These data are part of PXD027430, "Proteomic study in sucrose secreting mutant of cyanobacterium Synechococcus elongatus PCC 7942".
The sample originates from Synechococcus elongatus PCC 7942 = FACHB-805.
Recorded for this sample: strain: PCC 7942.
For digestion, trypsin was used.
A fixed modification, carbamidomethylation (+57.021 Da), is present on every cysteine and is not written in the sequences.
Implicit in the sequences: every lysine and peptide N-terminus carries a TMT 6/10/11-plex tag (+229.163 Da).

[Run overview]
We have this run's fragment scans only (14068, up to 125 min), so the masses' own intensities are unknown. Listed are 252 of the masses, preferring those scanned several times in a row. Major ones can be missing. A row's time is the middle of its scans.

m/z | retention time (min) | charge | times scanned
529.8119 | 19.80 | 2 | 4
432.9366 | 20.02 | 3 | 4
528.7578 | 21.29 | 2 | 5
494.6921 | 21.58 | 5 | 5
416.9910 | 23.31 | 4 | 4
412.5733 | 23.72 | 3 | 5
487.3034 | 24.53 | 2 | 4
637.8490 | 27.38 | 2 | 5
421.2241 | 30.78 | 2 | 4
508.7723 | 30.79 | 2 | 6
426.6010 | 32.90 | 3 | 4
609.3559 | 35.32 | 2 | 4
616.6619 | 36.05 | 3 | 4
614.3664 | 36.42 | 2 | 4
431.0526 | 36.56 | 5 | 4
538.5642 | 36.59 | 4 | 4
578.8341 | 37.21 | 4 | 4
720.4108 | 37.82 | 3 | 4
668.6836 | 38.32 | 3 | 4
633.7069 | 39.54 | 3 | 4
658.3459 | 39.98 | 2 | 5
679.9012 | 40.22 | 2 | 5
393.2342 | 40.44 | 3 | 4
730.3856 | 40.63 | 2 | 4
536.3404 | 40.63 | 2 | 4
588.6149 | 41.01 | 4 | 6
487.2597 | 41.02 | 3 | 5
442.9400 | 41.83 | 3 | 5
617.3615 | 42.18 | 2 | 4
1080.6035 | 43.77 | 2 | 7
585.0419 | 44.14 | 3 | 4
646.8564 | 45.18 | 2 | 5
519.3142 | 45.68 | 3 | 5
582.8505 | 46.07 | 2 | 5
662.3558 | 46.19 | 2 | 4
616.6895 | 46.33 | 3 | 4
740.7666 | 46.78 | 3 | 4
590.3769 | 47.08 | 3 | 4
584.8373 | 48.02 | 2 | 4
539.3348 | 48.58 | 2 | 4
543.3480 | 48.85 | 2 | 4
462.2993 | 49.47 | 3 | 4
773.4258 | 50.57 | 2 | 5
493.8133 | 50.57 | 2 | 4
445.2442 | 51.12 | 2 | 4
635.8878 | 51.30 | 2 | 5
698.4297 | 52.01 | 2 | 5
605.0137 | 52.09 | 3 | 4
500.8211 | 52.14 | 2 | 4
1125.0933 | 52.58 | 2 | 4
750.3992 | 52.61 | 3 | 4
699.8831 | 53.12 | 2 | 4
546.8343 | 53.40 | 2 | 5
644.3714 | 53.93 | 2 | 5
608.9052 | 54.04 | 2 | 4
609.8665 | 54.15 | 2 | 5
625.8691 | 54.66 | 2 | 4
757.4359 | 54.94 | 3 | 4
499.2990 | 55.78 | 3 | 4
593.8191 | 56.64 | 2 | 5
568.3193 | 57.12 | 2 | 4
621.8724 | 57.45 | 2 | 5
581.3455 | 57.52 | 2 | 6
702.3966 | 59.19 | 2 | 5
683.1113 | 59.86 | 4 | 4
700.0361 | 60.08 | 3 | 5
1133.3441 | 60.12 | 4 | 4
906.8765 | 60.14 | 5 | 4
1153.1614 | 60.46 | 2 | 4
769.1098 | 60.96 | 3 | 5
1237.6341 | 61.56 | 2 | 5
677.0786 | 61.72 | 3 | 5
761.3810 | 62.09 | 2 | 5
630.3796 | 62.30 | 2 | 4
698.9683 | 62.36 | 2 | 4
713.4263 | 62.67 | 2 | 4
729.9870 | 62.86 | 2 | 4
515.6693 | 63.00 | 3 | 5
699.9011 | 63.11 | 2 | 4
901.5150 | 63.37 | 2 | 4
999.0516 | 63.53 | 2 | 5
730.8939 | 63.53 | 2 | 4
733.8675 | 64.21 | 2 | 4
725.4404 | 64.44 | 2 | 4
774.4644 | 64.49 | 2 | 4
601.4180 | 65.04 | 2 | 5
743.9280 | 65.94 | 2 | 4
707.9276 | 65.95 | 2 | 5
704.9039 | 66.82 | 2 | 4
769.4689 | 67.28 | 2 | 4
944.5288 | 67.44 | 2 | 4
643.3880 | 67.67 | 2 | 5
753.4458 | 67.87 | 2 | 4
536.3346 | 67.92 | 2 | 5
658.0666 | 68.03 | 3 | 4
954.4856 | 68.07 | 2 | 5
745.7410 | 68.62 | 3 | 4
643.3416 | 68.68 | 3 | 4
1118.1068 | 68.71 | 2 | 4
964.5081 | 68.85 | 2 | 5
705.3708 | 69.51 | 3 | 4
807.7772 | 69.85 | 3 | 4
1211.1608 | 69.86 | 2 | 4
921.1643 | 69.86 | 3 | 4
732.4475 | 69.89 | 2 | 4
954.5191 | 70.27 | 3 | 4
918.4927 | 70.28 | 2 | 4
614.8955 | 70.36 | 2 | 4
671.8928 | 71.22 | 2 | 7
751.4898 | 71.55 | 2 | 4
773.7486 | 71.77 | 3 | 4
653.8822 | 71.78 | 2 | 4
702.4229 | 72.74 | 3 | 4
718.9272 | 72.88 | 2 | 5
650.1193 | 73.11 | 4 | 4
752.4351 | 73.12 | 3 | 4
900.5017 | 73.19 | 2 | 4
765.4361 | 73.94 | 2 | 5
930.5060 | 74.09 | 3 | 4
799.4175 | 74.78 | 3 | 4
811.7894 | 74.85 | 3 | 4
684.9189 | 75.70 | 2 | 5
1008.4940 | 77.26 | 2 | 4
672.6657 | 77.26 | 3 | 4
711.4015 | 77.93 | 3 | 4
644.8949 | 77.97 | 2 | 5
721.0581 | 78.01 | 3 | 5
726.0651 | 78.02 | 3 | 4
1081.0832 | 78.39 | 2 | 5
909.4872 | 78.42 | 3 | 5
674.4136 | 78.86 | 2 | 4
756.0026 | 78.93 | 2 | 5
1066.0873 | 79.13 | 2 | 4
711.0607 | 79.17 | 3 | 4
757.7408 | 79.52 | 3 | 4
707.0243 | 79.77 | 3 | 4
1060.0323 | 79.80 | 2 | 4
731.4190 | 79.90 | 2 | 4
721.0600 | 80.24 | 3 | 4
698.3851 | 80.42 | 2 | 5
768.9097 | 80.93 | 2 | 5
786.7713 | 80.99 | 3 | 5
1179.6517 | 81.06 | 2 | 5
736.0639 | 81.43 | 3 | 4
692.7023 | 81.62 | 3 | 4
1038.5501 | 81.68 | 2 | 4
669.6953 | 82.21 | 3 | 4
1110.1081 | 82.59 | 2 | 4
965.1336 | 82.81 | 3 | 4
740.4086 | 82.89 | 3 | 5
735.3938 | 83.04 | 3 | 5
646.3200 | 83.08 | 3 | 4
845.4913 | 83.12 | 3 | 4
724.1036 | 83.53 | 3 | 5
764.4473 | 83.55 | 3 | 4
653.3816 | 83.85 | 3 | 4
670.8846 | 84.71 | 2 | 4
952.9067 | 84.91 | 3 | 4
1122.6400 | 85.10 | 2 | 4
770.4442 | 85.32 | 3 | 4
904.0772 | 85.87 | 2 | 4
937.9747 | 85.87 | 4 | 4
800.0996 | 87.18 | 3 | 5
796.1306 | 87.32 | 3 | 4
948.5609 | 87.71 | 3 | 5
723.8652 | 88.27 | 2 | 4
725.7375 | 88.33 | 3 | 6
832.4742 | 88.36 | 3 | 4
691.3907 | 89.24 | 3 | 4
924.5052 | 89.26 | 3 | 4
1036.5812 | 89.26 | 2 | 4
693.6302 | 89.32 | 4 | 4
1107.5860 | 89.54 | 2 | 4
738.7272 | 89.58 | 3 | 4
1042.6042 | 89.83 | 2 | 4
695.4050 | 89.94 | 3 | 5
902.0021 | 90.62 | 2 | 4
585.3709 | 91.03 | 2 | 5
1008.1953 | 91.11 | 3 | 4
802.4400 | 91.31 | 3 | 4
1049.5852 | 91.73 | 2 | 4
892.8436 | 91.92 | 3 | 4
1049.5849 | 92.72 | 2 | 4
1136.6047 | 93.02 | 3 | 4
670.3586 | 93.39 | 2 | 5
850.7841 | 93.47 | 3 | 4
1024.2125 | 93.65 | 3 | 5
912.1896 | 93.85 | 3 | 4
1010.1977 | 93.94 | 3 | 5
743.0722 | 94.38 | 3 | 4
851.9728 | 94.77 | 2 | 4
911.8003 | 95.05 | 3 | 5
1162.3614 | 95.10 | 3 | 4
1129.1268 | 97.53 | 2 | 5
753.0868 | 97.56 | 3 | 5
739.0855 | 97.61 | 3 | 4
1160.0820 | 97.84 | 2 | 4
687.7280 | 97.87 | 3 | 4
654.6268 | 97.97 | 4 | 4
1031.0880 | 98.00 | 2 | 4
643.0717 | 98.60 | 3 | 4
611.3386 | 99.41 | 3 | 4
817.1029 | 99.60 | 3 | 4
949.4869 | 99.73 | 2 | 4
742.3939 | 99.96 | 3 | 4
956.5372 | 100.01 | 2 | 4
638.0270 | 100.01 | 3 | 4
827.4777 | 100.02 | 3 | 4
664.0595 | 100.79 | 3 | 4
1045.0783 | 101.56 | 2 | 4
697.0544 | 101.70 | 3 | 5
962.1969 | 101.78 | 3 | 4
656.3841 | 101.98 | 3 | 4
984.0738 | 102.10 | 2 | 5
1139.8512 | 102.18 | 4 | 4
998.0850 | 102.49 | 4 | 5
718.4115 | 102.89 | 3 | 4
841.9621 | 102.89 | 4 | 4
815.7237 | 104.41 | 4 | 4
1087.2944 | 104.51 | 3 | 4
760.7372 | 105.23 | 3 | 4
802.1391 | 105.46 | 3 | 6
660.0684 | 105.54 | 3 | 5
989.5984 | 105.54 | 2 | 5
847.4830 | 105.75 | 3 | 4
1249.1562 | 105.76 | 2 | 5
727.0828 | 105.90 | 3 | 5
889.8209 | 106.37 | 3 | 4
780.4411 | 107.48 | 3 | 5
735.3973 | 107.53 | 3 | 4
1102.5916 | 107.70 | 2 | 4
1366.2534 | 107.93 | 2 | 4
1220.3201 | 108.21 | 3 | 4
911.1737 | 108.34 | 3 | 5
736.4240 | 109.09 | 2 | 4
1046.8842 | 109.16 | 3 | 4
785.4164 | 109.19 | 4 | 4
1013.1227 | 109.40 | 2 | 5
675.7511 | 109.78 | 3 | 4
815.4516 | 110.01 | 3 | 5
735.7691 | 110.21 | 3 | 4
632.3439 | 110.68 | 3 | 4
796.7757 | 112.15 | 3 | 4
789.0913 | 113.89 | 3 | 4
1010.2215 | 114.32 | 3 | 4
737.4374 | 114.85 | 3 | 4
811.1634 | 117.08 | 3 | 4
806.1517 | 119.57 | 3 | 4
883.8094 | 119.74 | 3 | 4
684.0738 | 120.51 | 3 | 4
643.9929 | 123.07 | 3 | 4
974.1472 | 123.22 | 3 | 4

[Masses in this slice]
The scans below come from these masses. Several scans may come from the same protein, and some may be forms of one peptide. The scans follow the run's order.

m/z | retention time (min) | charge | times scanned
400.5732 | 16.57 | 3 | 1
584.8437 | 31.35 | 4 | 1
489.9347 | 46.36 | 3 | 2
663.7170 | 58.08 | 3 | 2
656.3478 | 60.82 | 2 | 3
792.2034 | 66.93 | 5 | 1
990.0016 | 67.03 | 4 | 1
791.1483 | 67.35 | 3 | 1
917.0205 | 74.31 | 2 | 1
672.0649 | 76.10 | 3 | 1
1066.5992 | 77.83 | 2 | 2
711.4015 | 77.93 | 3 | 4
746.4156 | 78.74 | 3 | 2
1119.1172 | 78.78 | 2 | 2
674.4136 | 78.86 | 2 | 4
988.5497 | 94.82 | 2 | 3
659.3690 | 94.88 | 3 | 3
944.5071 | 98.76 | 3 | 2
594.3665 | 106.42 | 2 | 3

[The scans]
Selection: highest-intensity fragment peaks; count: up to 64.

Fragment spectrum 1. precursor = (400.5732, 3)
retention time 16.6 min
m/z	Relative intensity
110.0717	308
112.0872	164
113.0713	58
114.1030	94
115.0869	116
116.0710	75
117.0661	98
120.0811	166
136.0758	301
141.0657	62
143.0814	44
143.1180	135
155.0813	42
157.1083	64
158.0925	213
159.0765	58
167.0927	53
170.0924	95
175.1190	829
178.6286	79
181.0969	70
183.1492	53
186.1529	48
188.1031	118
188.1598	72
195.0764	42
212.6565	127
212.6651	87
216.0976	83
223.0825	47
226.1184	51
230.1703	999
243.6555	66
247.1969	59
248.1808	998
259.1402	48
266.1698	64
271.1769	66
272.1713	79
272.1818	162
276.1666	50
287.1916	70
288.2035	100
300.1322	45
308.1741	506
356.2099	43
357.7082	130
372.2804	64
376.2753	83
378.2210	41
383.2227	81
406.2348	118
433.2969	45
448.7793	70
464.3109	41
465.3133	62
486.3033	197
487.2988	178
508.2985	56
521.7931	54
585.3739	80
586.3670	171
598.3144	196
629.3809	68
Sequence: GRGDVPLTR
Posterior probability: 99%
Also possible: nothing close
Protein: Photosystem I assembly protein Ycf4 (ycf4, Q31QI3)
Assigned peaks:
m/z 230.1703: tag ion
m/z 175.1190: y(1)
m/z 308.1741: b(4)(2+)
m/z 158.0925: y(1)-17
m/z 486.3033: y(4)
m/z 598.3144: b(4)-17
m/z 112.0872: imm R-17
m/z 357.7082: b(5)(2+)
m/z 406.2348: b(6)(2+)
m/z 585.3739: y(5)
m/z 287.1916: b(1)
m/z 243.6555: y(4)(2+)
m/z 157.1083: y(1)-18
m/z 276.1666: y(2)
m/z 259.1402: y(2)-17

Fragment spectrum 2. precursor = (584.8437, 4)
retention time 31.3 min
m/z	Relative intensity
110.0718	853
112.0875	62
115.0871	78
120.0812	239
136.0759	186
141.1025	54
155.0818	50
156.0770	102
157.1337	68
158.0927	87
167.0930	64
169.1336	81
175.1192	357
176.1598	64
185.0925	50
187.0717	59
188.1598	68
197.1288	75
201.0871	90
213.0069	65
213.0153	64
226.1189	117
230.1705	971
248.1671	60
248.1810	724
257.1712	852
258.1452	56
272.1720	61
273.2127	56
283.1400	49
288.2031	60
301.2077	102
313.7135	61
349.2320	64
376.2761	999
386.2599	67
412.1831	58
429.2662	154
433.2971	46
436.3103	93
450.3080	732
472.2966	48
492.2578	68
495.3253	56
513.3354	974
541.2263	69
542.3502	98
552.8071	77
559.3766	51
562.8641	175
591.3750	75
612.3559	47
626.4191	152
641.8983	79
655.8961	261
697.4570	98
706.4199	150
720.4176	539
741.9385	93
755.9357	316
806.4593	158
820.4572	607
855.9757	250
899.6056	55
Sequence: AQIKPQGEEAEAIHK
Posterior probability: 99%
Also possible: nothing close
Protein: Protein GrpE (grpE, Q59984)
Assigned peaks:
m/z 376.2761: y(1)
m/z 513.3354: y(2)
m/z 230.1705: tag ion
m/z 110.0718: imm H
m/z 257.1712: y(2)(2+)
m/z 450.3080: b(4)(2+)
m/z 820.4572: b(11)(2+)
m/z 720.4176: b(9)(2+)
m/z 755.9357: b(10)(2+)
m/z 655.8961: b(8)(2+)
m/z 855.9757: b(12)(2+)
m/z 562.8641: b(6)(2+)
m/z 429.2662: b(2)
m/z 626.4191: y(3)
m/z 226.1189: int PQ
m/z 301.2077: b(1)
m/z 542.3502: b(3)
m/z 697.4570: y(4)
m/z 201.0871: int EA
m/z 591.3750: b(7)(2+)
m/z 541.2263: int PQGEE
m/z 349.2320: y(4)(2+)
m/z 313.7135: y(3)(2+)
m/z 187.0717: int GE
m/z 412.1831: int PQGE
m/z 495.3253: y(2)-18
m/z 273.2127: a(1)
m/z 899.6056: b(4)
m/z 283.1400: int PQG

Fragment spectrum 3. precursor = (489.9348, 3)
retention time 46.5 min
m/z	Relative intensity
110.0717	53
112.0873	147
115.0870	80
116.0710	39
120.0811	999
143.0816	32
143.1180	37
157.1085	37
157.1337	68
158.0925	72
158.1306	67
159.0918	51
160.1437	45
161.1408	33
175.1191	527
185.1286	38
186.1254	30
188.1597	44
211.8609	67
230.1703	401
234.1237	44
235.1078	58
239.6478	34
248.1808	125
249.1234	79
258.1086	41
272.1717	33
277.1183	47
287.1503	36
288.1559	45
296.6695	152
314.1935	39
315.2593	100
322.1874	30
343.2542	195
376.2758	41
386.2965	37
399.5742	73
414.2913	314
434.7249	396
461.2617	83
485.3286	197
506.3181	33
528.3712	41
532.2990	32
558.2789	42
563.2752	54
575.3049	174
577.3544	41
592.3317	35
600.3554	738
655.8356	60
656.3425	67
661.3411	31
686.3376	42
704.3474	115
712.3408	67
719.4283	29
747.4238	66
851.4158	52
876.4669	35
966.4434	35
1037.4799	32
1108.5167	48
Sequence: LAADFENFRR
Posterior probability: 99%
Also possible: nothing close
Protein: Protein GrpE (grpE, Q59984)
Assigned peaks:
m/z 120.0811: imm F
m/z 600.3554: b(4)
m/z 175.1191: y(1)
m/z 230.1703: tag ion
m/z 434.7249: y(6)(2+)
m/z 414.2913: b(2)
m/z 485.3286: b(3)
m/z 343.2542: b(1)
m/z 575.3049: y(4)-17
m/z 296.6695: y(4)(2+)
m/z 112.0873: imm R-17
m/z 704.3474: y(5)-17
m/z 315.2593: a(1)
m/z 461.2617: y(3)-17
m/z 115.0870: int AA-28
m/z 249.1234: int FE-28
m/z 158.0925: y(1)-17
m/z 747.4238: b(5)
m/z 563.2752: y(9)(2+)
m/z 851.4158: y(6)-17
m/z 1108.5167: y(9)-17
m/z 277.1183: int FE
m/z 288.1559: y(4)-17(2+)
m/z 258.1086: int AAD
m/z 314.1935: y(2)-17
m/z 386.2965: a(2)
m/z 157.1085: y(1)-18
m/z 966.4434: y(7)-17
m/z 876.4669: b(6)
m/z 592.3317: y(4)
m/z 239.6478: y(3)(2+)
m/z 143.0816: int AA
m/z 1037.4799: y(8)-17
m/z 719.4283: a(5)

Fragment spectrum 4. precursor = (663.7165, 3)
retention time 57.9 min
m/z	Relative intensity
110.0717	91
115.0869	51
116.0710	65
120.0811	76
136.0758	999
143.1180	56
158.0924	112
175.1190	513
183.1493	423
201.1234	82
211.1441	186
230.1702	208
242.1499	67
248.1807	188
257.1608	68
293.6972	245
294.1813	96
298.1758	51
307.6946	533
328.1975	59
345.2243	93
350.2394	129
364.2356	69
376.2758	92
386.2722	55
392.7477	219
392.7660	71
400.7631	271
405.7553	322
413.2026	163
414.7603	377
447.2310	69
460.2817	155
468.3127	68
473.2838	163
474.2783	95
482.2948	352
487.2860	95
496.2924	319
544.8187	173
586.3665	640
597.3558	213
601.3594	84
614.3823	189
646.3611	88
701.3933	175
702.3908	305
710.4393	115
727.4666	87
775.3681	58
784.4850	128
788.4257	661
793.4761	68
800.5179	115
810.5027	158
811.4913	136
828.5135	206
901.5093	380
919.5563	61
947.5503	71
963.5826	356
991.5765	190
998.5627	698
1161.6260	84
Sequence: RVEITYPLSDIQAVR
Posterior probability: 99%
Also possible: nothing close
Protein: Photosystem I assembly protein Ycf4 (ycf4, Q31QI3)
Assigned peaks:
m/z 136.0758: imm Y
m/z 998.5627: y(9)
m/z 788.4257: y(7)
m/z 586.3665: y(5)
m/z 307.6946: b(3)(2+)
m/z 175.1190: y(1)
m/z 183.1493: int PL-28
m/z 901.5093: y(8)
m/z 414.7603: b(5)(2+)
m/z 963.5826: a(6)
m/z 405.7553: b(5)-18(2+)
m/z 496.2924: b(6)(2+)
m/z 702.3908: b(10)(2+)
m/z 597.3558: b(3)-17
m/z 230.1702: tag ion
m/z 828.5135: b(5)
m/z 991.5765: b(6)
m/z 614.3823: b(3)
m/z 211.1441: int PL
m/z 701.3933: y(6)
m/z 544.8187: b(7)(2+)
m/z 473.2838: y(4)
m/z 413.2026: int PLSD
m/z 810.5027: b(5)-18
m/z 811.4913: b(5)-17
m/z 710.4393: b(4)-17
m/z 800.5179: a(5)
m/z 158.0924: y(1)-17
m/z 487.2860: b(6)-18(2+)
m/z 345.2243: y(3)
m/z 727.4666: b(4)
m/z 1161.6260: y(10)
m/z 601.3594: b(8)(2+)
m/z 201.1234: int LS
m/z 364.2356: b(4)(2+)
m/z 468.3127: b(2)-17
m/z 257.1608: y(2)-17
m/z 242.1499: int IQ
m/z 328.1975: y(3)-17
m/z 386.2722: b(1)
m/z 298.1758: int PLS

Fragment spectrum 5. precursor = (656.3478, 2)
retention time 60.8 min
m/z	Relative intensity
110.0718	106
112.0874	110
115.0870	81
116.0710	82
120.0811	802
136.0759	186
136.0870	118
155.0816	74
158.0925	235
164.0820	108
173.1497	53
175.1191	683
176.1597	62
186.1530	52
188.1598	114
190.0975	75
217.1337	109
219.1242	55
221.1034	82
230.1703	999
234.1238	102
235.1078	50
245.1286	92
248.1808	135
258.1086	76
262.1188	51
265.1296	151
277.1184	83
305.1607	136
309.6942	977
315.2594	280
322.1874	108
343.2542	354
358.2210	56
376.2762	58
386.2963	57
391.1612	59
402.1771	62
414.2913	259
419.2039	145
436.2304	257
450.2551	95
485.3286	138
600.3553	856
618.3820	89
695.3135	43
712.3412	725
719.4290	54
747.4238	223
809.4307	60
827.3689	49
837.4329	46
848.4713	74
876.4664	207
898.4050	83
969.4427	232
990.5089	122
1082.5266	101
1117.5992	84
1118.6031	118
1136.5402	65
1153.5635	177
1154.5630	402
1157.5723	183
Against scan 3, this peptide measures about 156.10 Da lighter. Shared peaks include scan 3's b(1), b(2), b(3), b(4), b(5), b(6) and y(1). Moved by the same mass: scan 3's y(4) to 436.2304 (y(3) here).
Sequence: LAADFENFR
Posterior probability: 99%
Also possible: nothing close
Protein: Protein GrpE (grpE, Q59984)
Assigned peaks:
m/z 230.1703: tag ion
m/z 600.3553: b(4)
m/z 120.0811: imm F
m/z 712.3412: y(5)
m/z 175.1191: y(1)
m/z 343.2542: b(1)
m/z 315.2594: a(1)
m/z 414.2913: b(2)
m/z 436.2304: y(3)
m/z 158.0925: y(1)-17
m/z 969.4427: y(8)
m/z 747.4238: b(5)
m/z 876.4664: b(6)
m/z 419.2039: y(3)-17
m/z 485.3286: b(3)
m/z 305.1607: y(2)-17
m/z 990.5089: b(7)
m/z 112.0874: imm R-17
m/z 322.1874: y(2)
m/z 234.1238: int NF-28
m/z 898.4050: y(7)
m/z 277.1184: int FE
m/z 258.1086: int AAD
m/z 848.4713: a(6)
m/z 391.1612: int FEN
m/z 386.2963: a(2)
m/z 719.4290: a(5)
m/z 262.1188: int NF
m/z 827.3689: y(6)
m/z 695.3135: y(5)-17

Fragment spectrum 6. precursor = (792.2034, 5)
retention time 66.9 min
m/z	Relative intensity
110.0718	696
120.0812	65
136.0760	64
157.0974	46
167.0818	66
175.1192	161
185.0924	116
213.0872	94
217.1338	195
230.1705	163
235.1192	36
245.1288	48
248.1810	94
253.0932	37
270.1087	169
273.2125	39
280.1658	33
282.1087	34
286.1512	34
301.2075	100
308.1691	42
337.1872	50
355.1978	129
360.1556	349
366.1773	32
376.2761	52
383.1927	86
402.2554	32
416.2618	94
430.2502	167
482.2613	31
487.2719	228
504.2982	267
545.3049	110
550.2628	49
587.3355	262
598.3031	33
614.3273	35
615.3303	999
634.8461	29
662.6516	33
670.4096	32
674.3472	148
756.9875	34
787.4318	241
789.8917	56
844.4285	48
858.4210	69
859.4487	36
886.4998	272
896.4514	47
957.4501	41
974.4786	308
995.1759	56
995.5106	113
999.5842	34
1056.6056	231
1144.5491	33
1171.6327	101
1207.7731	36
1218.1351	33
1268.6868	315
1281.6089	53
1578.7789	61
Sequence: AEGQPFDPSLHDAVLREETTEHPDGIVLEELQR
Posterior probability: 99%
Also possible: nothing close
Protein: Protein GrpE (grpE, Q59984)
Assigned peaks:
m/z 615.3303: b(4)
m/z 110.0718: imm H
m/z 360.1556: int PFD
m/z 1268.6868: y(11)
m/z 974.4786: b(7)
m/z 886.4998: y(7)
m/z 587.3355: a(4)
m/z 787.4318: y(6)
m/z 1056.6056: y(9)
m/z 487.2719: b(3)
m/z 217.1338: int PF-28
m/z 270.1087: int PDG
m/z 430.2502: b(2)
m/z 230.1705: tag ion
m/z 175.1192: y(1)
m/z 674.3472: y(5)
m/z 185.0924: int PS
m/z 995.5106: y(26)(3+) 13C
m/z 545.3049: y(4)
m/z 1171.6327: y(10)
m/z 301.2075: b(1)
m/z 416.2618: y(3)
m/z 213.0872: int DP
m/z 383.1927: int PDGI
m/z 167.0818: int PS-18
m/z 120.0812: imm F
m/z 995.1759: y(26)(3+)
m/z 550.2628: int PSLHD
m/z 245.1288: int PF
m/z 157.0974: int PS-28
m/z 957.4501: b(7)-17
m/z 273.2125: a(1)
m/z 253.0932: int HD
m/z 859.4487: b(6)
m/z 235.1192: int HP
m/z 999.5842: y(8)
m/z 286.1512: y(2)-17
m/z 598.3031: b(4)-17
m/z 366.1773: int LHD
m/z 402.2554: a(2)
m/z 482.2613: int PDGIV
m/z 634.8461: y(11)(2+)

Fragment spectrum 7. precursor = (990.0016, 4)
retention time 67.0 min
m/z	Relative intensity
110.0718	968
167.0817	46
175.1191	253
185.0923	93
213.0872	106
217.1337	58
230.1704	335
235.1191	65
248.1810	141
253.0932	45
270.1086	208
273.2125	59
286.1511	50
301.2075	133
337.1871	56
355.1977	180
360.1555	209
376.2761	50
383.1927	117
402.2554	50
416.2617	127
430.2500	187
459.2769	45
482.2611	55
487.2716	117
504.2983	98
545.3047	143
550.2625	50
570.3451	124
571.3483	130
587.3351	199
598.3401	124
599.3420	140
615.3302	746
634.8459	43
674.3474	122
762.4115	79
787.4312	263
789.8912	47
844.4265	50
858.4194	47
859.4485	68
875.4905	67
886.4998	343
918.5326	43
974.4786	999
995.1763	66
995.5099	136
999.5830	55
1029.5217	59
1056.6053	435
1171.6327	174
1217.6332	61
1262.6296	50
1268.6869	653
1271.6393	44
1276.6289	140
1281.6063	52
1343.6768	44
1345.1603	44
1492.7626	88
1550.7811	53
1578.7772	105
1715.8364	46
The same neutral mass as scan 6, at another charge and at about the same time. The peaks in common include scan 6's y(6), y(7), y(8), y(9), y(10), y(11), y(11)(2+) and y(26)(3+).
Sequence: AEGQPFDPSLHDAVLREETTEHPDGIVLEELQR
Posterior probability: 99%
Also possible: nothing close
Protein: Protein GrpE (grpE, Q59984)
Assigned peaks:
m/z 974.4786: b(7)
m/z 110.0718: imm H
m/z 615.3302: b(4)
m/z 1268.6869: y(11)
m/z 1056.6053: y(9)
m/z 886.4998: y(7)
m/z 230.1704: tag ion
m/z 787.4312: y(6)
m/z 175.1191: y(1)
m/z 360.1555: int PFD
m/z 270.1086: int PDG
m/z 587.3351: a(4)
m/z 430.2500: b(2)
m/z 1171.6327: y(10)
m/z 545.3047: y(4)
m/z 1276.6289: b(21)(2+)
m/z 995.5099: y(26)(3+) 13C
m/z 301.2075: b(1)
m/z 416.2617: y(3)
m/z 674.3474: y(5)
m/z 383.1927: int PDGI
m/z 487.2716: b(3)
m/z 213.0872: int DP
m/z 185.0923: int PS
m/z 859.4485: b(6)
m/z 995.1763: y(26)(3+)
m/z 235.1191: int HP
m/z 1217.6332: y(21)(2+)
m/z 273.2125: a(1)
m/z 999.5830: y(8)
m/z 482.2611: int PDGIV
m/z 550.2625: int PSLHD
m/z 286.1511: y(2)-17
m/z 402.2554: a(2)
m/z 167.0817: int PS-18
m/z 253.0932: int HD
m/z 459.2769: a(3)
m/z 1345.1603: b(22)(2+)
m/z 1271.6393: b(10)
m/z 1343.6768: y(23)(2+)
m/z 634.8459: y(11)(2+)

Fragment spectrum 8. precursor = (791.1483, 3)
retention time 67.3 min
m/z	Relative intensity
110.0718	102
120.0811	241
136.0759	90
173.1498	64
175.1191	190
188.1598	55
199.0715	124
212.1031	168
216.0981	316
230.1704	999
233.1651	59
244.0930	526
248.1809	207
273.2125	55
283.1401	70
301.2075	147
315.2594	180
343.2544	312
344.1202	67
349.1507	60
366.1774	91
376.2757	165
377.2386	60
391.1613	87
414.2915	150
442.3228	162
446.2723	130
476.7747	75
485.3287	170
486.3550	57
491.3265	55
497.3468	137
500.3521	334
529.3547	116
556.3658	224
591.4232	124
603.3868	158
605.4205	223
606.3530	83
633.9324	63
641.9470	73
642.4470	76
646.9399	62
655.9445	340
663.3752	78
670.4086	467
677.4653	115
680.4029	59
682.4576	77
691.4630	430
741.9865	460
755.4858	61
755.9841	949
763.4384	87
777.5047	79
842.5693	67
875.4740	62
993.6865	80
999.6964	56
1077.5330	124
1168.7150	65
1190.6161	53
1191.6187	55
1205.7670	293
Sequence: AIAANPNATIPDFLKK
Posterior probability: 99%
Also possible: nothing close
Protein: Uncharacterized protein (Synpcc7942_1267, Q31NS2)
Assigned peaks:
m/z 230.1704: tag ion
m/z 670.4086: b(5)
m/z 1205.7670: y(6)
m/z 120.0811: imm F
m/z 556.3658: b(4)
m/z 485.3287: b(3)
m/z 376.2757: y(1)
m/z 603.3868: y(6)(2+)
m/z 414.2915: b(2)
m/z 301.2075: b(1)
m/z 497.3468: y(4)(2+)
m/z 993.6865: y(4)
m/z 283.1401: int ANP
m/z 273.2125: a(1)

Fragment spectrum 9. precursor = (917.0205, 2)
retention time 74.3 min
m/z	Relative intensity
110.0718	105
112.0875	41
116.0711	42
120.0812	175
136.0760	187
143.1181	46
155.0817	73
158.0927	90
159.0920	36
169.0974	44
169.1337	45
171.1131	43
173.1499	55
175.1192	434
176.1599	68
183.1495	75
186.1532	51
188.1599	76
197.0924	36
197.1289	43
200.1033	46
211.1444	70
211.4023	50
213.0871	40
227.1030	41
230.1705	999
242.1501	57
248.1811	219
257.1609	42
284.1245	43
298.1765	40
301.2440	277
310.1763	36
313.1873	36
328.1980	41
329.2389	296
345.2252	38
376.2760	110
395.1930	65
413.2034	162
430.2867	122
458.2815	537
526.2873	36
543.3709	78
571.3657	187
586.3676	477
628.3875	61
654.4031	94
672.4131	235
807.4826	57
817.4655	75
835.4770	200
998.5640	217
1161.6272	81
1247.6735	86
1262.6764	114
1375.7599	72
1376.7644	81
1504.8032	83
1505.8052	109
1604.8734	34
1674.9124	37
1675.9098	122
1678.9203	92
Against scan 4, the neutral mass is about 156.10 Da lighter. Shared peaks include that scan's y(1), y(3), y(5), y(9) and y(10). Moved by the same mass: scan 4's b(3) to 458.2815 (b(2) here), b(4) to 571.3657 (b(3) here), b(5) to 672.4131 (b(4) here), b(6) to 835.4770 (b(5) here).
Sequence: VEITYPLSDIQAVR
Posterior probability: 99%
Also possible: nothing close
Protein: Photosystem I assembly protein Ycf4 (ycf4, Q31QI3)
Assigned peaks:
m/z 230.1705: tag ion
m/z 458.2815: b(2)
m/z 586.3676: y(5)
m/z 175.1192: y(1)
m/z 329.2389: b(1)
m/z 301.2440: a(1)
m/z 672.4131: b(4)
m/z 998.5640: y(9)
m/z 835.4770: b(5)
m/z 136.0760: imm Y
m/z 571.3657: b(3)
m/z 413.2034: int PLSD
m/z 430.2867: a(2)
m/z 1262.6764: y(11)
m/z 1505.8052: y(13) 13C
m/z 654.4031: b(4)-18
m/z 158.0927: y(1)-17
m/z 1247.6735: b(9)
m/z 1504.8032: y(13)
m/z 1376.7644: y(12) 13C
m/z 1161.6272: y(10)
m/z 543.3709: a(3)
m/z 183.1495: int PL-28
m/z 817.4655: b(5)-18
m/z 1375.7599: y(12)
m/z 211.1444: int PL
m/z 807.4826: a(5)
m/z 242.1501: int IQ
m/z 200.1033: int QA
m/z 143.1181: int AV-28
m/z 171.1131: int AV
m/z 257.1609: y(2)-17
m/z 112.0875: imm R-17
m/z 328.1980: y(3)-17
m/z 298.1765: int PLS
m/z 345.2252: y(3)
m/z 526.2873: int PLSDI
m/z 313.1873: int IQA

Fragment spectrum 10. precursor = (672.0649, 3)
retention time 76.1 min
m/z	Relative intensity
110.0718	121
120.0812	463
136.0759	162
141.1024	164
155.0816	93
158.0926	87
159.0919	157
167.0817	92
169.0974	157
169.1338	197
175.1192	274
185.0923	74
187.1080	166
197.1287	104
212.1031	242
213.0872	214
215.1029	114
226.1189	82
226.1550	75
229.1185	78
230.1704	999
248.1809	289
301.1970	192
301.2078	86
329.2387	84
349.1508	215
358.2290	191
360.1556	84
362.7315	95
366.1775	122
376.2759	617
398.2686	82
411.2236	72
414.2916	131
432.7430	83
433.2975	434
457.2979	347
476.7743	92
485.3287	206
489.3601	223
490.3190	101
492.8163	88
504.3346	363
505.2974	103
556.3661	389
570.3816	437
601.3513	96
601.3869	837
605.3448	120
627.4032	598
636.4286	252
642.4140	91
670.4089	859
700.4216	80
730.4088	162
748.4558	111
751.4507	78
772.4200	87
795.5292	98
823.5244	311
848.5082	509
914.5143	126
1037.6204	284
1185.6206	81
Compared with scan 8, the neutral mass is about 357.25 Da lighter. Recurring here: that scan's b(1), b(2), b(3), b(4), b(5) and y(1). Shifted by that mass: scan 8's y(4) to 636.4286 (y(3) here), y(6) to 848.5082 (y(5) here).
Sequence: AIAANPNATIPDFLK
Posterior probability: 99%
Also possible: nothing close
Protein: Uncharacterized protein (Synpcc7942_1267, Q31NS2)
Assigned peaks:
m/z 230.1704: tag ion
m/z 670.4089: b(5)
m/z 376.2759: y(1)
m/z 848.5082: y(5)
m/z 120.0812: imm F
m/z 556.3661: b(4)
m/z 636.4286: y(3)
m/z 489.3601: y(2)
m/z 485.3287: b(3)
m/z 414.2916: b(2)
m/z 642.4140: a(5)
m/z 301.2078: b(1)
m/z 360.1556: int PDF
m/z 751.4507: y(4)
Probable co-eluting peptide: QVIGPVVDVEFPAGK (3+), giving y(2) 433.2975, b(2) 457.2979, y(3) 504.3346, b(3) 570.3816, y(4) 601.3869, b(4) 627.4032, y(5) 748.4558, b(6) 823.5244, b(8) 1037.6204

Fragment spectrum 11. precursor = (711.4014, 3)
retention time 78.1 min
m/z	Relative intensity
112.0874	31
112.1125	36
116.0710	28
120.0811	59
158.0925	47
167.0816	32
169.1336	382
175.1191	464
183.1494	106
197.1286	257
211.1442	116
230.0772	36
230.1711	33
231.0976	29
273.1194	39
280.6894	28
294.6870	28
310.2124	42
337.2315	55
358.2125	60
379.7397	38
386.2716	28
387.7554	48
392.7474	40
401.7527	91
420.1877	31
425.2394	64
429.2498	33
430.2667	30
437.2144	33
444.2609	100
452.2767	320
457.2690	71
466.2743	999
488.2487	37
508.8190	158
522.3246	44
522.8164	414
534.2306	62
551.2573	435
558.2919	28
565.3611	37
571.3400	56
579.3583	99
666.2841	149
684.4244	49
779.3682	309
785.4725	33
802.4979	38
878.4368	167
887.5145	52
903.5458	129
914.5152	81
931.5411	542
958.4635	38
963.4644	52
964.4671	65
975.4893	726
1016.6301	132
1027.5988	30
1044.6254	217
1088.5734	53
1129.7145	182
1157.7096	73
Sequence: RTTITELLPVIDNFDR
Posterior probability: 99%
Also possible: nothing close
Protein: Protein GrpE (grpE, Q59984)
Assigned peaks:
m/z 466.2743: b(6)(2+)
m/z 975.4893: y(8)
m/z 931.5411: b(6)
m/z 175.1191: y(1)
m/z 551.2573: y(4)
m/z 522.8164: b(7)(2+)
m/z 169.1336: int PV-28
m/z 779.3682: y(6)
m/z 197.1286: int PV
m/z 1044.6254: b(7)
m/z 1129.7145: a(8)
m/z 878.4368: y(7)
m/z 666.2841: y(5)
m/z 1016.6301: a(7)
m/z 903.5458: a(6)
m/z 211.1442: int LP
m/z 183.1494: int LP-28
m/z 579.3583: b(8)(2+)
m/z 401.7527: b(5)(2+)
m/z 914.5152: b(6)-17
m/z 1157.7096: b(8)
m/z 457.2690: b(6)-18(2+)
m/z 425.2394: int PVID
m/z 534.2306: y(4)-17
m/z 120.0811: imm F
m/z 571.3400: b(3)-17
m/z 1088.5734: y(9)
m/z 684.4244: b(4)-17
m/z 158.0925: y(1)-17
m/z 310.2124: int LPV
m/z 392.7474: b(5)-18(2+)
m/z 273.1194: y(2)-17
m/z 802.4979: b(5)
m/z 958.4635: y(8)-17
m/z 488.2487: y(8)(2+)
m/z 230.0772: int DN
m/z 230.1711: tag ion
m/z 437.2144: y(3)
m/z 785.4725: b(5)-17
m/z 112.0874: imm R-17
m/z 420.1877: y(3)-17
m/z 1027.5988: b(7)-17
m/z 231.0976: int TE
m/z 294.6870: b(3)(2+)
m/z 386.2716: b(1)

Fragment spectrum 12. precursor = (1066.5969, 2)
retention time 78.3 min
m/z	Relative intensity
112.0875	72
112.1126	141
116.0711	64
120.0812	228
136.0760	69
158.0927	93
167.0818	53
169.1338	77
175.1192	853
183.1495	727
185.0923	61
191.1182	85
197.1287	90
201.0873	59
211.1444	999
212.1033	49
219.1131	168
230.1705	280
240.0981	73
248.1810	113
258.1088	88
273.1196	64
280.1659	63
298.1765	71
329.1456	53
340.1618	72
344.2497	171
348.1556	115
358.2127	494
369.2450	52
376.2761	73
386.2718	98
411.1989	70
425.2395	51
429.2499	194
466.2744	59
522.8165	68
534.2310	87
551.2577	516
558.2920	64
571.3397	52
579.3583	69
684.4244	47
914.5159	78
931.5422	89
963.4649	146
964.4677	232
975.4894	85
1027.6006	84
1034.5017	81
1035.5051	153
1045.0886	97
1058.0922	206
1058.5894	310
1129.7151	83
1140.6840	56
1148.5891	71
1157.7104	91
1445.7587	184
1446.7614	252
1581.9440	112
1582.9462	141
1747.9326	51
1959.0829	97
Same neutral mass as scan 11, at another charge and at about the same time. Recurring here: that scan's b(1), b(6), b(8), b(8)(2+), y(1), y(4) and y(8).
Sequence: RTTITELLPVIDNFDR
Posterior probability: 90%
Also possible: nothing close
Protein: Protein GrpE (grpE, Q59984)
Assigned peaks:
m/z 175.1192: y(1)
m/z 551.2577: y(4)
m/z 1058.5894: parent-17(2+) 13C
m/z 230.1705: tag ion
m/z 120.0812: imm F
m/z 1058.0922: parent-17(2+)
m/z 1582.9462: b(12) 13C
m/z 1581.9440: b(12)
m/z 386.2718: b(1)
m/z 158.0927: y(1)-17
m/z 1157.7104: b(8)
m/z 931.5422: b(6)
m/z 534.2310: y(4)-17
m/z 975.4894: y(8)
m/z 1027.6006: b(7)-17
m/z 1129.7151: a(8)
m/z 914.5159: b(6)-17
m/z 112.0875: imm R-17
m/z 579.3583: b(8)(2+)
m/z 273.1196: y(2)-17
m/z 1140.6840: b(8)-17
m/z 571.3397: b(3)-17
m/z 425.2395: int PVID
m/z 684.4244: b(4)-17

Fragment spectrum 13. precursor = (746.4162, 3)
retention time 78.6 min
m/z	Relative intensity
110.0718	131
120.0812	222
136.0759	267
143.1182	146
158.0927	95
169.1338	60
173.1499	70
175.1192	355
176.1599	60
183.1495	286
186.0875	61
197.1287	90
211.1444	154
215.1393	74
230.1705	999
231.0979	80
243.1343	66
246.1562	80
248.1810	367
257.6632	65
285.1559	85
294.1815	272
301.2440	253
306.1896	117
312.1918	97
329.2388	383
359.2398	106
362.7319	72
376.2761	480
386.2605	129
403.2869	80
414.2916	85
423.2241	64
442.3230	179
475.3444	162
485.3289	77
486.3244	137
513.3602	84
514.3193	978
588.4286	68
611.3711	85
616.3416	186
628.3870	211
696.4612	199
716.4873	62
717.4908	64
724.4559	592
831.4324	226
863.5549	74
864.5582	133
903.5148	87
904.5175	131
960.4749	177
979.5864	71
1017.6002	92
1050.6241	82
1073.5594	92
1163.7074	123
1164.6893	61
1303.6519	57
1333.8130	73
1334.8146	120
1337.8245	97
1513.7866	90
Sequence: VGQPLPLTELESQGAELAR
Posterior probability: 99%
Also possible: nothing close
Protein: Photosystem I assembly protein Ycf4 (ycf4, Q31QI3)
Assigned peaks:
m/z 230.1705: tag ion
m/z 514.3193: b(3)
m/z 724.4559: b(5)
m/z 329.2388: b(1)
m/z 175.1192: y(1)
m/z 294.1815: int PLT-18
m/z 301.2440: a(1)
m/z 831.4324: y(8)
m/z 696.4612: a(5)
m/z 616.3416: y(6)
m/z 960.4749: y(9)
m/z 486.3244: a(3)
m/z 386.2605: b(2)
m/z 359.2398: y(3)
m/z 312.1918: int PLT
m/z 158.0927: y(1)-17
m/z 1073.5594: y(10)
m/z 1513.7866: y(14)
m/z 611.3711: b(4)
m/z 246.1562: y(2)
m/z 1164.6893: b(9)
m/z 1303.6519: y(12)
Probable co-eluting peptide: VLADFGAIVK (2+), giving y(1) 376.2761, b(2) 442.3230, y(2) 475.3444, b(3) 513.3602, y(3) 588.4286, b(4) 628.3870, y(5) 716.4873, y(6) 863.5549, b(7) 903.5148

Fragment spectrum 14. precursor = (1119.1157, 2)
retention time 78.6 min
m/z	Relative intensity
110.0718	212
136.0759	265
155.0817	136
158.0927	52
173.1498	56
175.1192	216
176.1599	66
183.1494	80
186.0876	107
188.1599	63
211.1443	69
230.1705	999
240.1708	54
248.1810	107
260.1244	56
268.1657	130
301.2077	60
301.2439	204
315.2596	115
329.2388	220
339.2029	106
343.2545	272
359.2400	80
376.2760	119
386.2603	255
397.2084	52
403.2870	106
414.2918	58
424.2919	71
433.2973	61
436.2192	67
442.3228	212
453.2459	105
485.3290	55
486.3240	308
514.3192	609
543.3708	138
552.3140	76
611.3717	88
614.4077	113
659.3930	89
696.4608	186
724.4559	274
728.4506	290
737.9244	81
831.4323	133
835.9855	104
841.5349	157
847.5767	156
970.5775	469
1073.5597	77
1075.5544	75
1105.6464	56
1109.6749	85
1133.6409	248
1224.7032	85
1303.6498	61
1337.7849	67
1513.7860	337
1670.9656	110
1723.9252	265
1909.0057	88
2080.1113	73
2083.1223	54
The same neutral mass as scan 13, in a different charge state and at about the same time. Recurring here: that scan's b(4), b(5), y(1), y(3), y(8), y(10), y(12) and y(14).
Sequence: VGQPLPLTELESQGAELAR
Posterior probability: 99%
Also possible: nothing close
Protein: Photosystem I assembly protein Ycf4 (ycf4, Q31QI3)
Assigned peaks:
m/z 230.1705: tag ion
m/z 514.3192: b(3)
m/z 1513.7860: y(14)
m/z 486.3240: a(3)
m/z 724.4559: b(5)
m/z 1723.9252: y(16)
m/z 386.2603: b(2)
m/z 329.2388: b(1)
m/z 175.1192: y(1)
m/z 301.2439: a(1)
m/z 696.4608: a(5)
m/z 831.4323: y(8)
m/z 339.2029: int QPL
m/z 611.3717: b(4)
m/z 1909.0057: y(18)
m/z 359.2400: y(3)
m/z 1073.5597: y(10)
m/z 1303.6498: y(12)
m/z 158.0927: y(1)-17
Probable co-eluting peptide: LVTANLEYPGLANVPVHLDFDKNK (3+), giving y(1) 376.2760, b(2) 442.3228, b(3) 543.3708, b(4) 614.4077, b(5) 728.4506, b(6) 841.5349, y(3) 847.5767, b(7) 970.5775, y(5) 1109.6749, b(8) 1133.6409, y(6) 1224.7032, y(7) 1337.7849, y(10) 1670.9656

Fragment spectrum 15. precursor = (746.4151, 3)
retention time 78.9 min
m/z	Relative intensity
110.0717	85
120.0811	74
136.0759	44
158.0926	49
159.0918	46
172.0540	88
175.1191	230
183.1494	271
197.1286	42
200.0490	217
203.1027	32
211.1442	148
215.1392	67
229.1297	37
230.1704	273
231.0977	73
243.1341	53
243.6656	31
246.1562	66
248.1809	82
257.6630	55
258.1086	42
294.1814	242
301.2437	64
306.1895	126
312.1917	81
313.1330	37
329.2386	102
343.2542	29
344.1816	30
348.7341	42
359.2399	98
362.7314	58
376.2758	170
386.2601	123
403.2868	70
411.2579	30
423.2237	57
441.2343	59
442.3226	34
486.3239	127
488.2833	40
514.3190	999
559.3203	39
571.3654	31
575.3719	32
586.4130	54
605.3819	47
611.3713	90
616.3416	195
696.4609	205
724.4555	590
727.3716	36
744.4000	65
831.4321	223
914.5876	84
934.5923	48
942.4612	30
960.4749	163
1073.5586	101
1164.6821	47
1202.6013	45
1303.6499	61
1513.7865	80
The same precursor as scan 13 and at about the same time. Shared peaks include scan 13's y(2), y(3), y(6), y(8), y(9), y(10), y(12) and y(14).
Sequence: VGQPLPLTELESQGAELAR
Posterior probability: 99%
Also possible: nothing close
Protein: Photosystem I assembly protein Ycf4 (ycf4, Q31QI3)
Assigned peaks:
m/z 514.3190: b(3)
m/z 724.4555: b(5)
m/z 230.1704: tag ion
m/z 183.1494: int PL-28
m/z 294.1814: int PLT-18
m/z 175.1191: y(1)
m/z 831.4321: y(8)
m/z 696.4609: a(5)
m/z 616.3416: y(6)
m/z 960.4749: y(9)
m/z 211.1442: int PL
m/z 486.3239: a(3)
m/z 386.2601: b(2)
m/z 329.2386: b(1)
m/z 1073.5586: y(10)
m/z 359.2399: y(3)
m/z 611.3713: b(4)
m/z 312.1917: int PLT
m/z 1513.7865: y(14)
m/z 231.0977: int TE
m/z 215.1392: int LT
m/z 246.1562: y(2)
m/z 744.4000: y(7)
m/z 301.2437: a(1)
m/z 1303.6499: y(12)
m/z 441.2343: int PLTE
m/z 243.1341: int EL
m/z 158.0926: y(1)-17
m/z 934.5923: b(7)
m/z 1164.6821: b(9)
m/z 1202.6013: y(11)
m/z 258.1086: int GAE
m/z 197.1286: int LT-18
m/z 488.2833: y(4)
m/z 559.3203: y(5)
m/z 229.1297: y(2)-17
m/z 727.3716: y(7)-17
m/z 203.1027: int TE-28
m/z 942.4612: y(9)-18
m/z 344.1816: int LTE

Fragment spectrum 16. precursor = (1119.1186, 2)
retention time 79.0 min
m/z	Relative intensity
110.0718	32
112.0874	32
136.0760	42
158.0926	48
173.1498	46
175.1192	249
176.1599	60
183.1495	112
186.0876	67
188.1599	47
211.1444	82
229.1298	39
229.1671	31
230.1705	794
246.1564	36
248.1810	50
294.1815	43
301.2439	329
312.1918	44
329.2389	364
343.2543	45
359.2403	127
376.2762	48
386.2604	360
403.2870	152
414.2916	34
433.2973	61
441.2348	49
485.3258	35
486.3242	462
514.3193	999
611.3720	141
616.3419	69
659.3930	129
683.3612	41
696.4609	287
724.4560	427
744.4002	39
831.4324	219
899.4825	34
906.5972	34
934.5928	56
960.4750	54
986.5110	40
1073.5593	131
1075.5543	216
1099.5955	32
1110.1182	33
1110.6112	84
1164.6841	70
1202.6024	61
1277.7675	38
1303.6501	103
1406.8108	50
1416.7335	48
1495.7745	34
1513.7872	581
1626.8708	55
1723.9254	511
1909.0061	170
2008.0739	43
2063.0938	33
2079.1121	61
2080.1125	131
The same neutral mass as scan 15, at another charge and at about the same time. The peaks in common include scan 15's y(6), y(7), y(8), y(9), y(10), y(11), y(12) and y(14).
Sequence: VGQPLPLTELESQGAELAR
Posterior probability: 99%
Also possible: nothing close
Protein: Photosystem I assembly protein Ycf4 (ycf4, Q31QI3)
Assigned peaks:
m/z 514.3193: b(3)
m/z 230.1705: tag ion
m/z 1513.7872: y(14)
m/z 1723.9254: y(16)
m/z 486.3242: a(3)
m/z 724.4560: b(5)
m/z 329.2389: b(1)
m/z 386.2604: b(2)
m/z 301.2439: a(1)
m/z 696.4609: a(5)
m/z 175.1192: y(1)
m/z 831.4324: y(8)
m/z 1909.0061: y(18)
m/z 611.3720: b(4)
m/z 1073.5593: y(10)
m/z 359.2403: y(3)
m/z 183.1495: int PL-28
m/z 1303.6501: y(12)
m/z 1110.6112: parent-17(2+)
m/z 211.1444: int PL
m/z 1164.6841: b(9)
m/z 616.3419: y(6)
m/z 186.0876: int GQ
m/z 1202.6024: y(11)
m/z 934.5928: b(7)
m/z 1626.8708: y(15)
m/z 960.4750: y(9)
m/z 1406.8108: b(11)
m/z 441.2348: int PLTE
m/z 1416.7335: y(13)
m/z 158.0926: y(1)-17
m/z 312.1918: int PLT
m/z 294.1815: int PLT-18
m/z 683.3612: int PLTELE
m/z 229.1298: y(2)-17
m/z 744.4002: y(7)
m/z 1277.7675: b(10)
m/z 246.1564: y(2)
m/z 906.5972: a(7)
m/z 1495.7745: y(14)-18
m/z 1110.1182: parent-18(2+)
m/z 112.0874: imm R-17

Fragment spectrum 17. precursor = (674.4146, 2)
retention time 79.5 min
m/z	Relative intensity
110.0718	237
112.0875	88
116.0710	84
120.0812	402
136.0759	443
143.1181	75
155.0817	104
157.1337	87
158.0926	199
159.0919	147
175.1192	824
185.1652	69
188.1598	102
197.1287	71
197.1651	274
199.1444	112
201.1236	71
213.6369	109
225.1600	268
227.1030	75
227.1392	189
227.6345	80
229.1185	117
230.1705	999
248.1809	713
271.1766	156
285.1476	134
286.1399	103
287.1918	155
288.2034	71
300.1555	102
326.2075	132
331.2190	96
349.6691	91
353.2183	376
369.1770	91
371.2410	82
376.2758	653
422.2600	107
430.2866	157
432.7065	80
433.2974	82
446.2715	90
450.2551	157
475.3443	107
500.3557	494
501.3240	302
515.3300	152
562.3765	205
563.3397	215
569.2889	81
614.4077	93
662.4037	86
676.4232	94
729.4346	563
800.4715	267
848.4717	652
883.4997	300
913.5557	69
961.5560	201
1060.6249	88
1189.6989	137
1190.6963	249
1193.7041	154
Sequence: GYLLGDLVLR
Posterior probability: 99%
Also possible: nothing close
Protein: Protein GrpE (grpE, Q59984)
Assigned peaks:
m/z 230.1705: tag ion
m/z 175.1192: y(1)
m/z 848.4717: b(6)
m/z 500.3557: y(4)
m/z 136.0759: imm Y
m/z 563.3397: b(3)
m/z 961.5560: b(7)
m/z 158.0926: y(1)-17
m/z 450.2551: b(2)
m/z 271.1766: y(2)-17
m/z 287.1918: b(1)
m/z 422.2600: a(2)
m/z 286.1399: int LGD
m/z 676.4232: b(4)
m/z 112.0875: imm R-17
m/z 1060.6249: b(8)
m/z 288.2034: y(2)

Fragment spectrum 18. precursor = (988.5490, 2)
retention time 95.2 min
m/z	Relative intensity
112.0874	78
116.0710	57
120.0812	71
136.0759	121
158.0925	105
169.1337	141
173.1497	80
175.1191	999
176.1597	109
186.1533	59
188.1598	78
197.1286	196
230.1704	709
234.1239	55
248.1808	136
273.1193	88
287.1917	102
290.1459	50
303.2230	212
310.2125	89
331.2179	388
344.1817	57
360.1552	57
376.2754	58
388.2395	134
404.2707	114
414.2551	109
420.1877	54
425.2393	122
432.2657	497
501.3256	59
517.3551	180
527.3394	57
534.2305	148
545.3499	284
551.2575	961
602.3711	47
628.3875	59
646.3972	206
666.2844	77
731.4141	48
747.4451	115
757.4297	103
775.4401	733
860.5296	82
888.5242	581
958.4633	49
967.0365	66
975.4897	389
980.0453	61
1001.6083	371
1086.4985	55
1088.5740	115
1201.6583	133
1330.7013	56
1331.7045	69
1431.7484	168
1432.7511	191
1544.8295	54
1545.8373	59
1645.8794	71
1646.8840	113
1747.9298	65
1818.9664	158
Compared with scan 12, this peptide measures about 156.10 Da lighter. Shared peaks include scan 12's y(1), y(4) and y(8). Moved by the same mass: scan 12's b(6) to 775.4401 (b(5) here), b(8) to 1001.6083 (b(7) here).
Sequence: TTITELLPVIDNFDR
Posterior probability: 99%
Also possible: nothing close
Protein: Protein GrpE (grpE, Q59984)
Assigned peaks:
m/z 175.1191: y(1)
m/z 551.2575: y(4)
m/z 775.4401: b(5)
m/z 230.1704: tag ion
m/z 888.5242: b(6)
m/z 432.2657: b(2)
m/z 975.4897: y(8)
m/z 331.2179: b(1)
m/z 1001.6083: b(7)
m/z 545.3499: b(3)
m/z 303.2230: a(1)
m/z 646.3972: b(4)
m/z 197.1286: int PV
m/z 1432.7511: y(12) 13C
m/z 517.3551: a(3)
m/z 1431.7484: y(12)
m/z 534.2305: y(4)-17
m/z 169.1337: int PV-28
m/z 1201.6583: y(10)
m/z 425.2393: int PVID
m/z 1088.5740: y(9)
m/z 747.4451: a(5)
m/z 404.2707: a(2)
m/z 1646.8840: y(14) 13C
m/z 414.2551: b(2)-18
m/z 158.0925: y(1)-17
m/z 757.4297: b(5)-18
m/z 310.2125: int LPV
m/z 273.1193: y(2)-17
m/z 860.5296: a(6)
m/z 112.0874: imm R-17
m/z 666.2844: y(5)
m/z 120.0812: imm F
m/z 1645.8794: y(14)
m/z 1331.7045: y(11) 13C
m/z 1545.8373: y(13) 13C
m/z 628.3875: b(4)-18
m/z 344.1817: int ITE
m/z 527.3394: b(3)-18
m/z 1330.7013: y(11)
m/z 420.1877: y(3)-17
m/z 1544.8295: y(13)
m/z 290.1459: y(2)
m/z 958.4633: y(8)-17

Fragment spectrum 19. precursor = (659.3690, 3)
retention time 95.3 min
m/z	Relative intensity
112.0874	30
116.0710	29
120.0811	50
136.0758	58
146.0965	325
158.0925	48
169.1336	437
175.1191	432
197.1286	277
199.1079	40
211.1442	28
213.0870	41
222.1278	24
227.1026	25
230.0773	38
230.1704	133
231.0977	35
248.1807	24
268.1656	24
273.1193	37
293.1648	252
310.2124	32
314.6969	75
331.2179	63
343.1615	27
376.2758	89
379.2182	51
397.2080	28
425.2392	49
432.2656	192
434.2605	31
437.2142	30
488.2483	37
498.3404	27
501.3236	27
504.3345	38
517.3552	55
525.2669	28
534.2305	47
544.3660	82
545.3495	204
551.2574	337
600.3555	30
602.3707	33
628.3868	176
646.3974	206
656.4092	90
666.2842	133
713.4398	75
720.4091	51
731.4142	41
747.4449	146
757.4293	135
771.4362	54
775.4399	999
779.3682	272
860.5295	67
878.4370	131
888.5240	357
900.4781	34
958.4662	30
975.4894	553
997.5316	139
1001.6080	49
Same neutral mass as scan 18, at another charge and at about the same time. Shared peaks include that scan's b(4), b(5), b(6), b(7), y(1), y(4), y(5) and y(8).
Sequence: TTITELLPVIDNFDR
Posterior probability: 99%
Also possible: nothing close
Protein: Protein GrpE (grpE, Q59984)
Assigned peaks:
m/z 775.4399: b(5)
m/z 975.4894: y(8)
m/z 169.1336: int PV-28
m/z 175.1191: y(1)
m/z 888.5240: b(6)
m/z 551.2574: y(4)
m/z 197.1286: int PV
m/z 779.3682: y(6)
m/z 646.3974: b(4)
m/z 545.3495: b(3)
m/z 432.2656: b(2)
m/z 628.3868: b(4)-18
m/z 747.4449: a(5)
m/z 757.4293: b(5)-18
m/z 666.2842: y(5)
m/z 230.1704: tag ion
m/z 878.4370: y(7)
m/z 860.5295: a(6)
m/z 331.2179: b(1)
m/z 517.3552: a(3)
m/z 120.0811: imm F
m/z 1001.6080: b(7)
m/z 425.2392: int PVID
m/z 158.0925: y(1)-17
m/z 534.2305: y(4)-17
m/z 213.0870: int TE-18
m/z 230.0773: int DN
m/z 488.2483: y(8)(2+)
m/z 273.1193: y(2)-17
m/z 231.0977: int TE
m/z 310.2124: int LPV
m/z 112.0874: imm R-17
m/z 437.2142: y(3)
m/z 958.4662: y(8)-17
m/z 211.1442: int LP
m/z 343.1615: int IDN

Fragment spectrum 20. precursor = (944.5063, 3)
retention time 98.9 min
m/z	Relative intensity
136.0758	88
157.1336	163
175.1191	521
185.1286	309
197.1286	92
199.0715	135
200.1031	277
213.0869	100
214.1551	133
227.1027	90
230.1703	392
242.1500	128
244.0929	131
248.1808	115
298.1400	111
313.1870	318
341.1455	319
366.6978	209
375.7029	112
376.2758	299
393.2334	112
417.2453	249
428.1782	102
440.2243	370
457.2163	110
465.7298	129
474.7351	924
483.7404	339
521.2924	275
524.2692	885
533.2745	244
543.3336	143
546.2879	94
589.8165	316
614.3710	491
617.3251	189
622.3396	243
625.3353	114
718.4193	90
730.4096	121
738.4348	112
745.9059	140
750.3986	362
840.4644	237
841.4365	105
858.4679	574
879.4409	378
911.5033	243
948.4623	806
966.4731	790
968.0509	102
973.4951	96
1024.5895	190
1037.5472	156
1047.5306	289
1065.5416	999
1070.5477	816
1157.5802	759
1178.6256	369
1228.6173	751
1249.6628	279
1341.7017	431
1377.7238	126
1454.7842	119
Sequence: YQTQESVLAQLLASPDQIAELER
Posterior probability: 99%
Also possible: nothing close
Protein: Uncharacterized protein (Synpcc7942_1267, Q31NS2)
Assigned peaks:
m/z 1065.5416: b(7)
m/z 1070.5477: y(9)
m/z 948.4623: b(6)-18
m/z 966.4731: b(6)
m/z 1157.5802: y(10)
m/z 1228.6173: y(11)
m/z 858.4679: y(7)
m/z 175.1191: y(1)
m/z 1341.7017: y(12)
m/z 230.1703: tag ion
m/z 879.4409: b(5)
m/z 1178.6256: b(8)
m/z 750.3986: b(4)
m/z 341.1455: int PDQ
m/z 313.1870: int LAQ
m/z 185.1286: int LA
m/z 1047.5306: b(7)-18
m/z 1249.6628: b(9)
m/z 200.1031: int AQ
m/z 521.2924: b(2)
m/z 417.2453: y(3)
m/z 622.3396: b(3)
m/z 840.4644: y(7)-18
m/z 617.3251: y(5)
m/z 157.1336: int LA-28
m/z 1037.5472: a(7)
m/z 214.1551: int QL-28
m/z 244.0929: int DQ
m/z 242.1500: int QL
m/z 1377.7238: b(10)
m/z 730.4096: y(6)
m/z 1454.7842: y(13)
m/z 393.2334: b(1)
m/z 841.4365: y(7)-17
m/z 428.1782: int SPDQ
m/z 213.0869: int PD
m/z 973.4951: y(8)
m/z 546.2879: y(4)
m/z 136.0758: imm Y

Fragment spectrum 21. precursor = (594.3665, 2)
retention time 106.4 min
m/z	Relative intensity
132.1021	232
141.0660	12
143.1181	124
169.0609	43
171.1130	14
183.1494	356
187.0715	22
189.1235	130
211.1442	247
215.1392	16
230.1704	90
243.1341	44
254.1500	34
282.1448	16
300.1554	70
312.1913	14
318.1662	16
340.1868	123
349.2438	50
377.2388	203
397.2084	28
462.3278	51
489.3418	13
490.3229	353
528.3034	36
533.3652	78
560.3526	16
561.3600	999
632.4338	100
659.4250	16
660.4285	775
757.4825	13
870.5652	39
Sequence: FLAVPLEGL
Posterior probability: 99%
Also possible: nothing close
Protein: Photosystem I assembly protein Ycf4 (ycf4, Q31QI3)
Assigned peaks:
m/z 561.3600: b(3)
m/z 660.4285: b(4)
m/z 183.1494: int PL-28
m/z 490.3229: b(2)
m/z 211.1442: int PL
m/z 132.1021: y(1)
m/z 377.2388: b(1)
m/z 189.1235: y(2)
m/z 340.1868: int PLE
m/z 632.4338: a(4)
m/z 230.1704: tag ion
m/z 533.3652: a(3)
m/z 300.1554: y(3)-18
m/z 462.3278: a(2)
m/z 349.2438: a(1)
m/z 243.1341: int LE
m/z 169.0609: int EG-18
m/z 870.5652: b(6)
m/z 528.3034: y(5)
m/z 397.2084: int PLEG
m/z 187.0715: int EG
m/z 318.1662: y(3)
m/z 215.1392: int LE-28
m/z 171.1130: y(2)-18
m/z 757.4825: b(5)

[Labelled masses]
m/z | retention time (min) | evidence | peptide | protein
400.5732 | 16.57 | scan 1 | GRGDVPLTR | ycf4
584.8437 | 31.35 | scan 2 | AQIKPQGEEAEAIHK | grpE
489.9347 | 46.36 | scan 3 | LAADFENFRR | grpE
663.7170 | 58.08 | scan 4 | RVEITYPLSDIQAVR | ycf4
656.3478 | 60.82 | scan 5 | LAADFENFR | grpE
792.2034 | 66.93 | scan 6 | AEGQPFDPSLHDAVLREETTEHPDGIVLEELQR | grpE
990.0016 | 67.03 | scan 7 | AEGQPFDPSLHDAVLREETTEHPDGIVLEELQR | grpE
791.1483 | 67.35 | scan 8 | AIAANPNATIPDFLKK | Uncharacterized protein (Q31NS2)
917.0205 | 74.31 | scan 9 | VEITYPLSDIQAVR | ycf4
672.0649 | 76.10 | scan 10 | AIAANPNATIPDFLK | Uncharacterized protein (Q31NS2)
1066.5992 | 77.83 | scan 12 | RTTITELLPVIDNFDR | grpE
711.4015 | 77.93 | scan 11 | RTTITELLPVIDNFDR | grpE
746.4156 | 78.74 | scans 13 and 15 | VGQPLPLTELESQGAELAR | ycf4
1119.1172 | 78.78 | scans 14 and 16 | VGQPLPLTELESQGAELAR | ycf4
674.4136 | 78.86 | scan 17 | GYLLGDLVLR | grpE
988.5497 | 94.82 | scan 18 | TTITELLPVIDNFDR | grpE
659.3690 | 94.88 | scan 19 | TTITELLPVIDNFDR | grpE
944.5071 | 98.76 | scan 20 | YQTQESVLAQLLASPDQIAELER | Uncharacterized protein (Q31NS2)
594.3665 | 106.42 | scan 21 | FLAVPLEGL | ycf4

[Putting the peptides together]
- Scans 1, 4, 9, 13, 14, 15, 16 and 21: 5 peptides of Photosystem I assembly protein Ycf4 (ycf4, Q31QI3). These scans cover residues 119-133 and 152-188 of its 188 residues.
- Scans 2, 3, 5, 6, 7, 11, 12, 17, 18 and 19: 7 peptides of Protein GrpE (grpE, Q59984). These scans cover residues 67-76, 91-106, 109-123 and 146-188 of its 207 residues.
- Scans 8, 10 and 20: 3 peptides of Uncharacterized protein (Synpcc7942_1267, Q31NS2). These scans cover residues 139-177 of its 259 residues.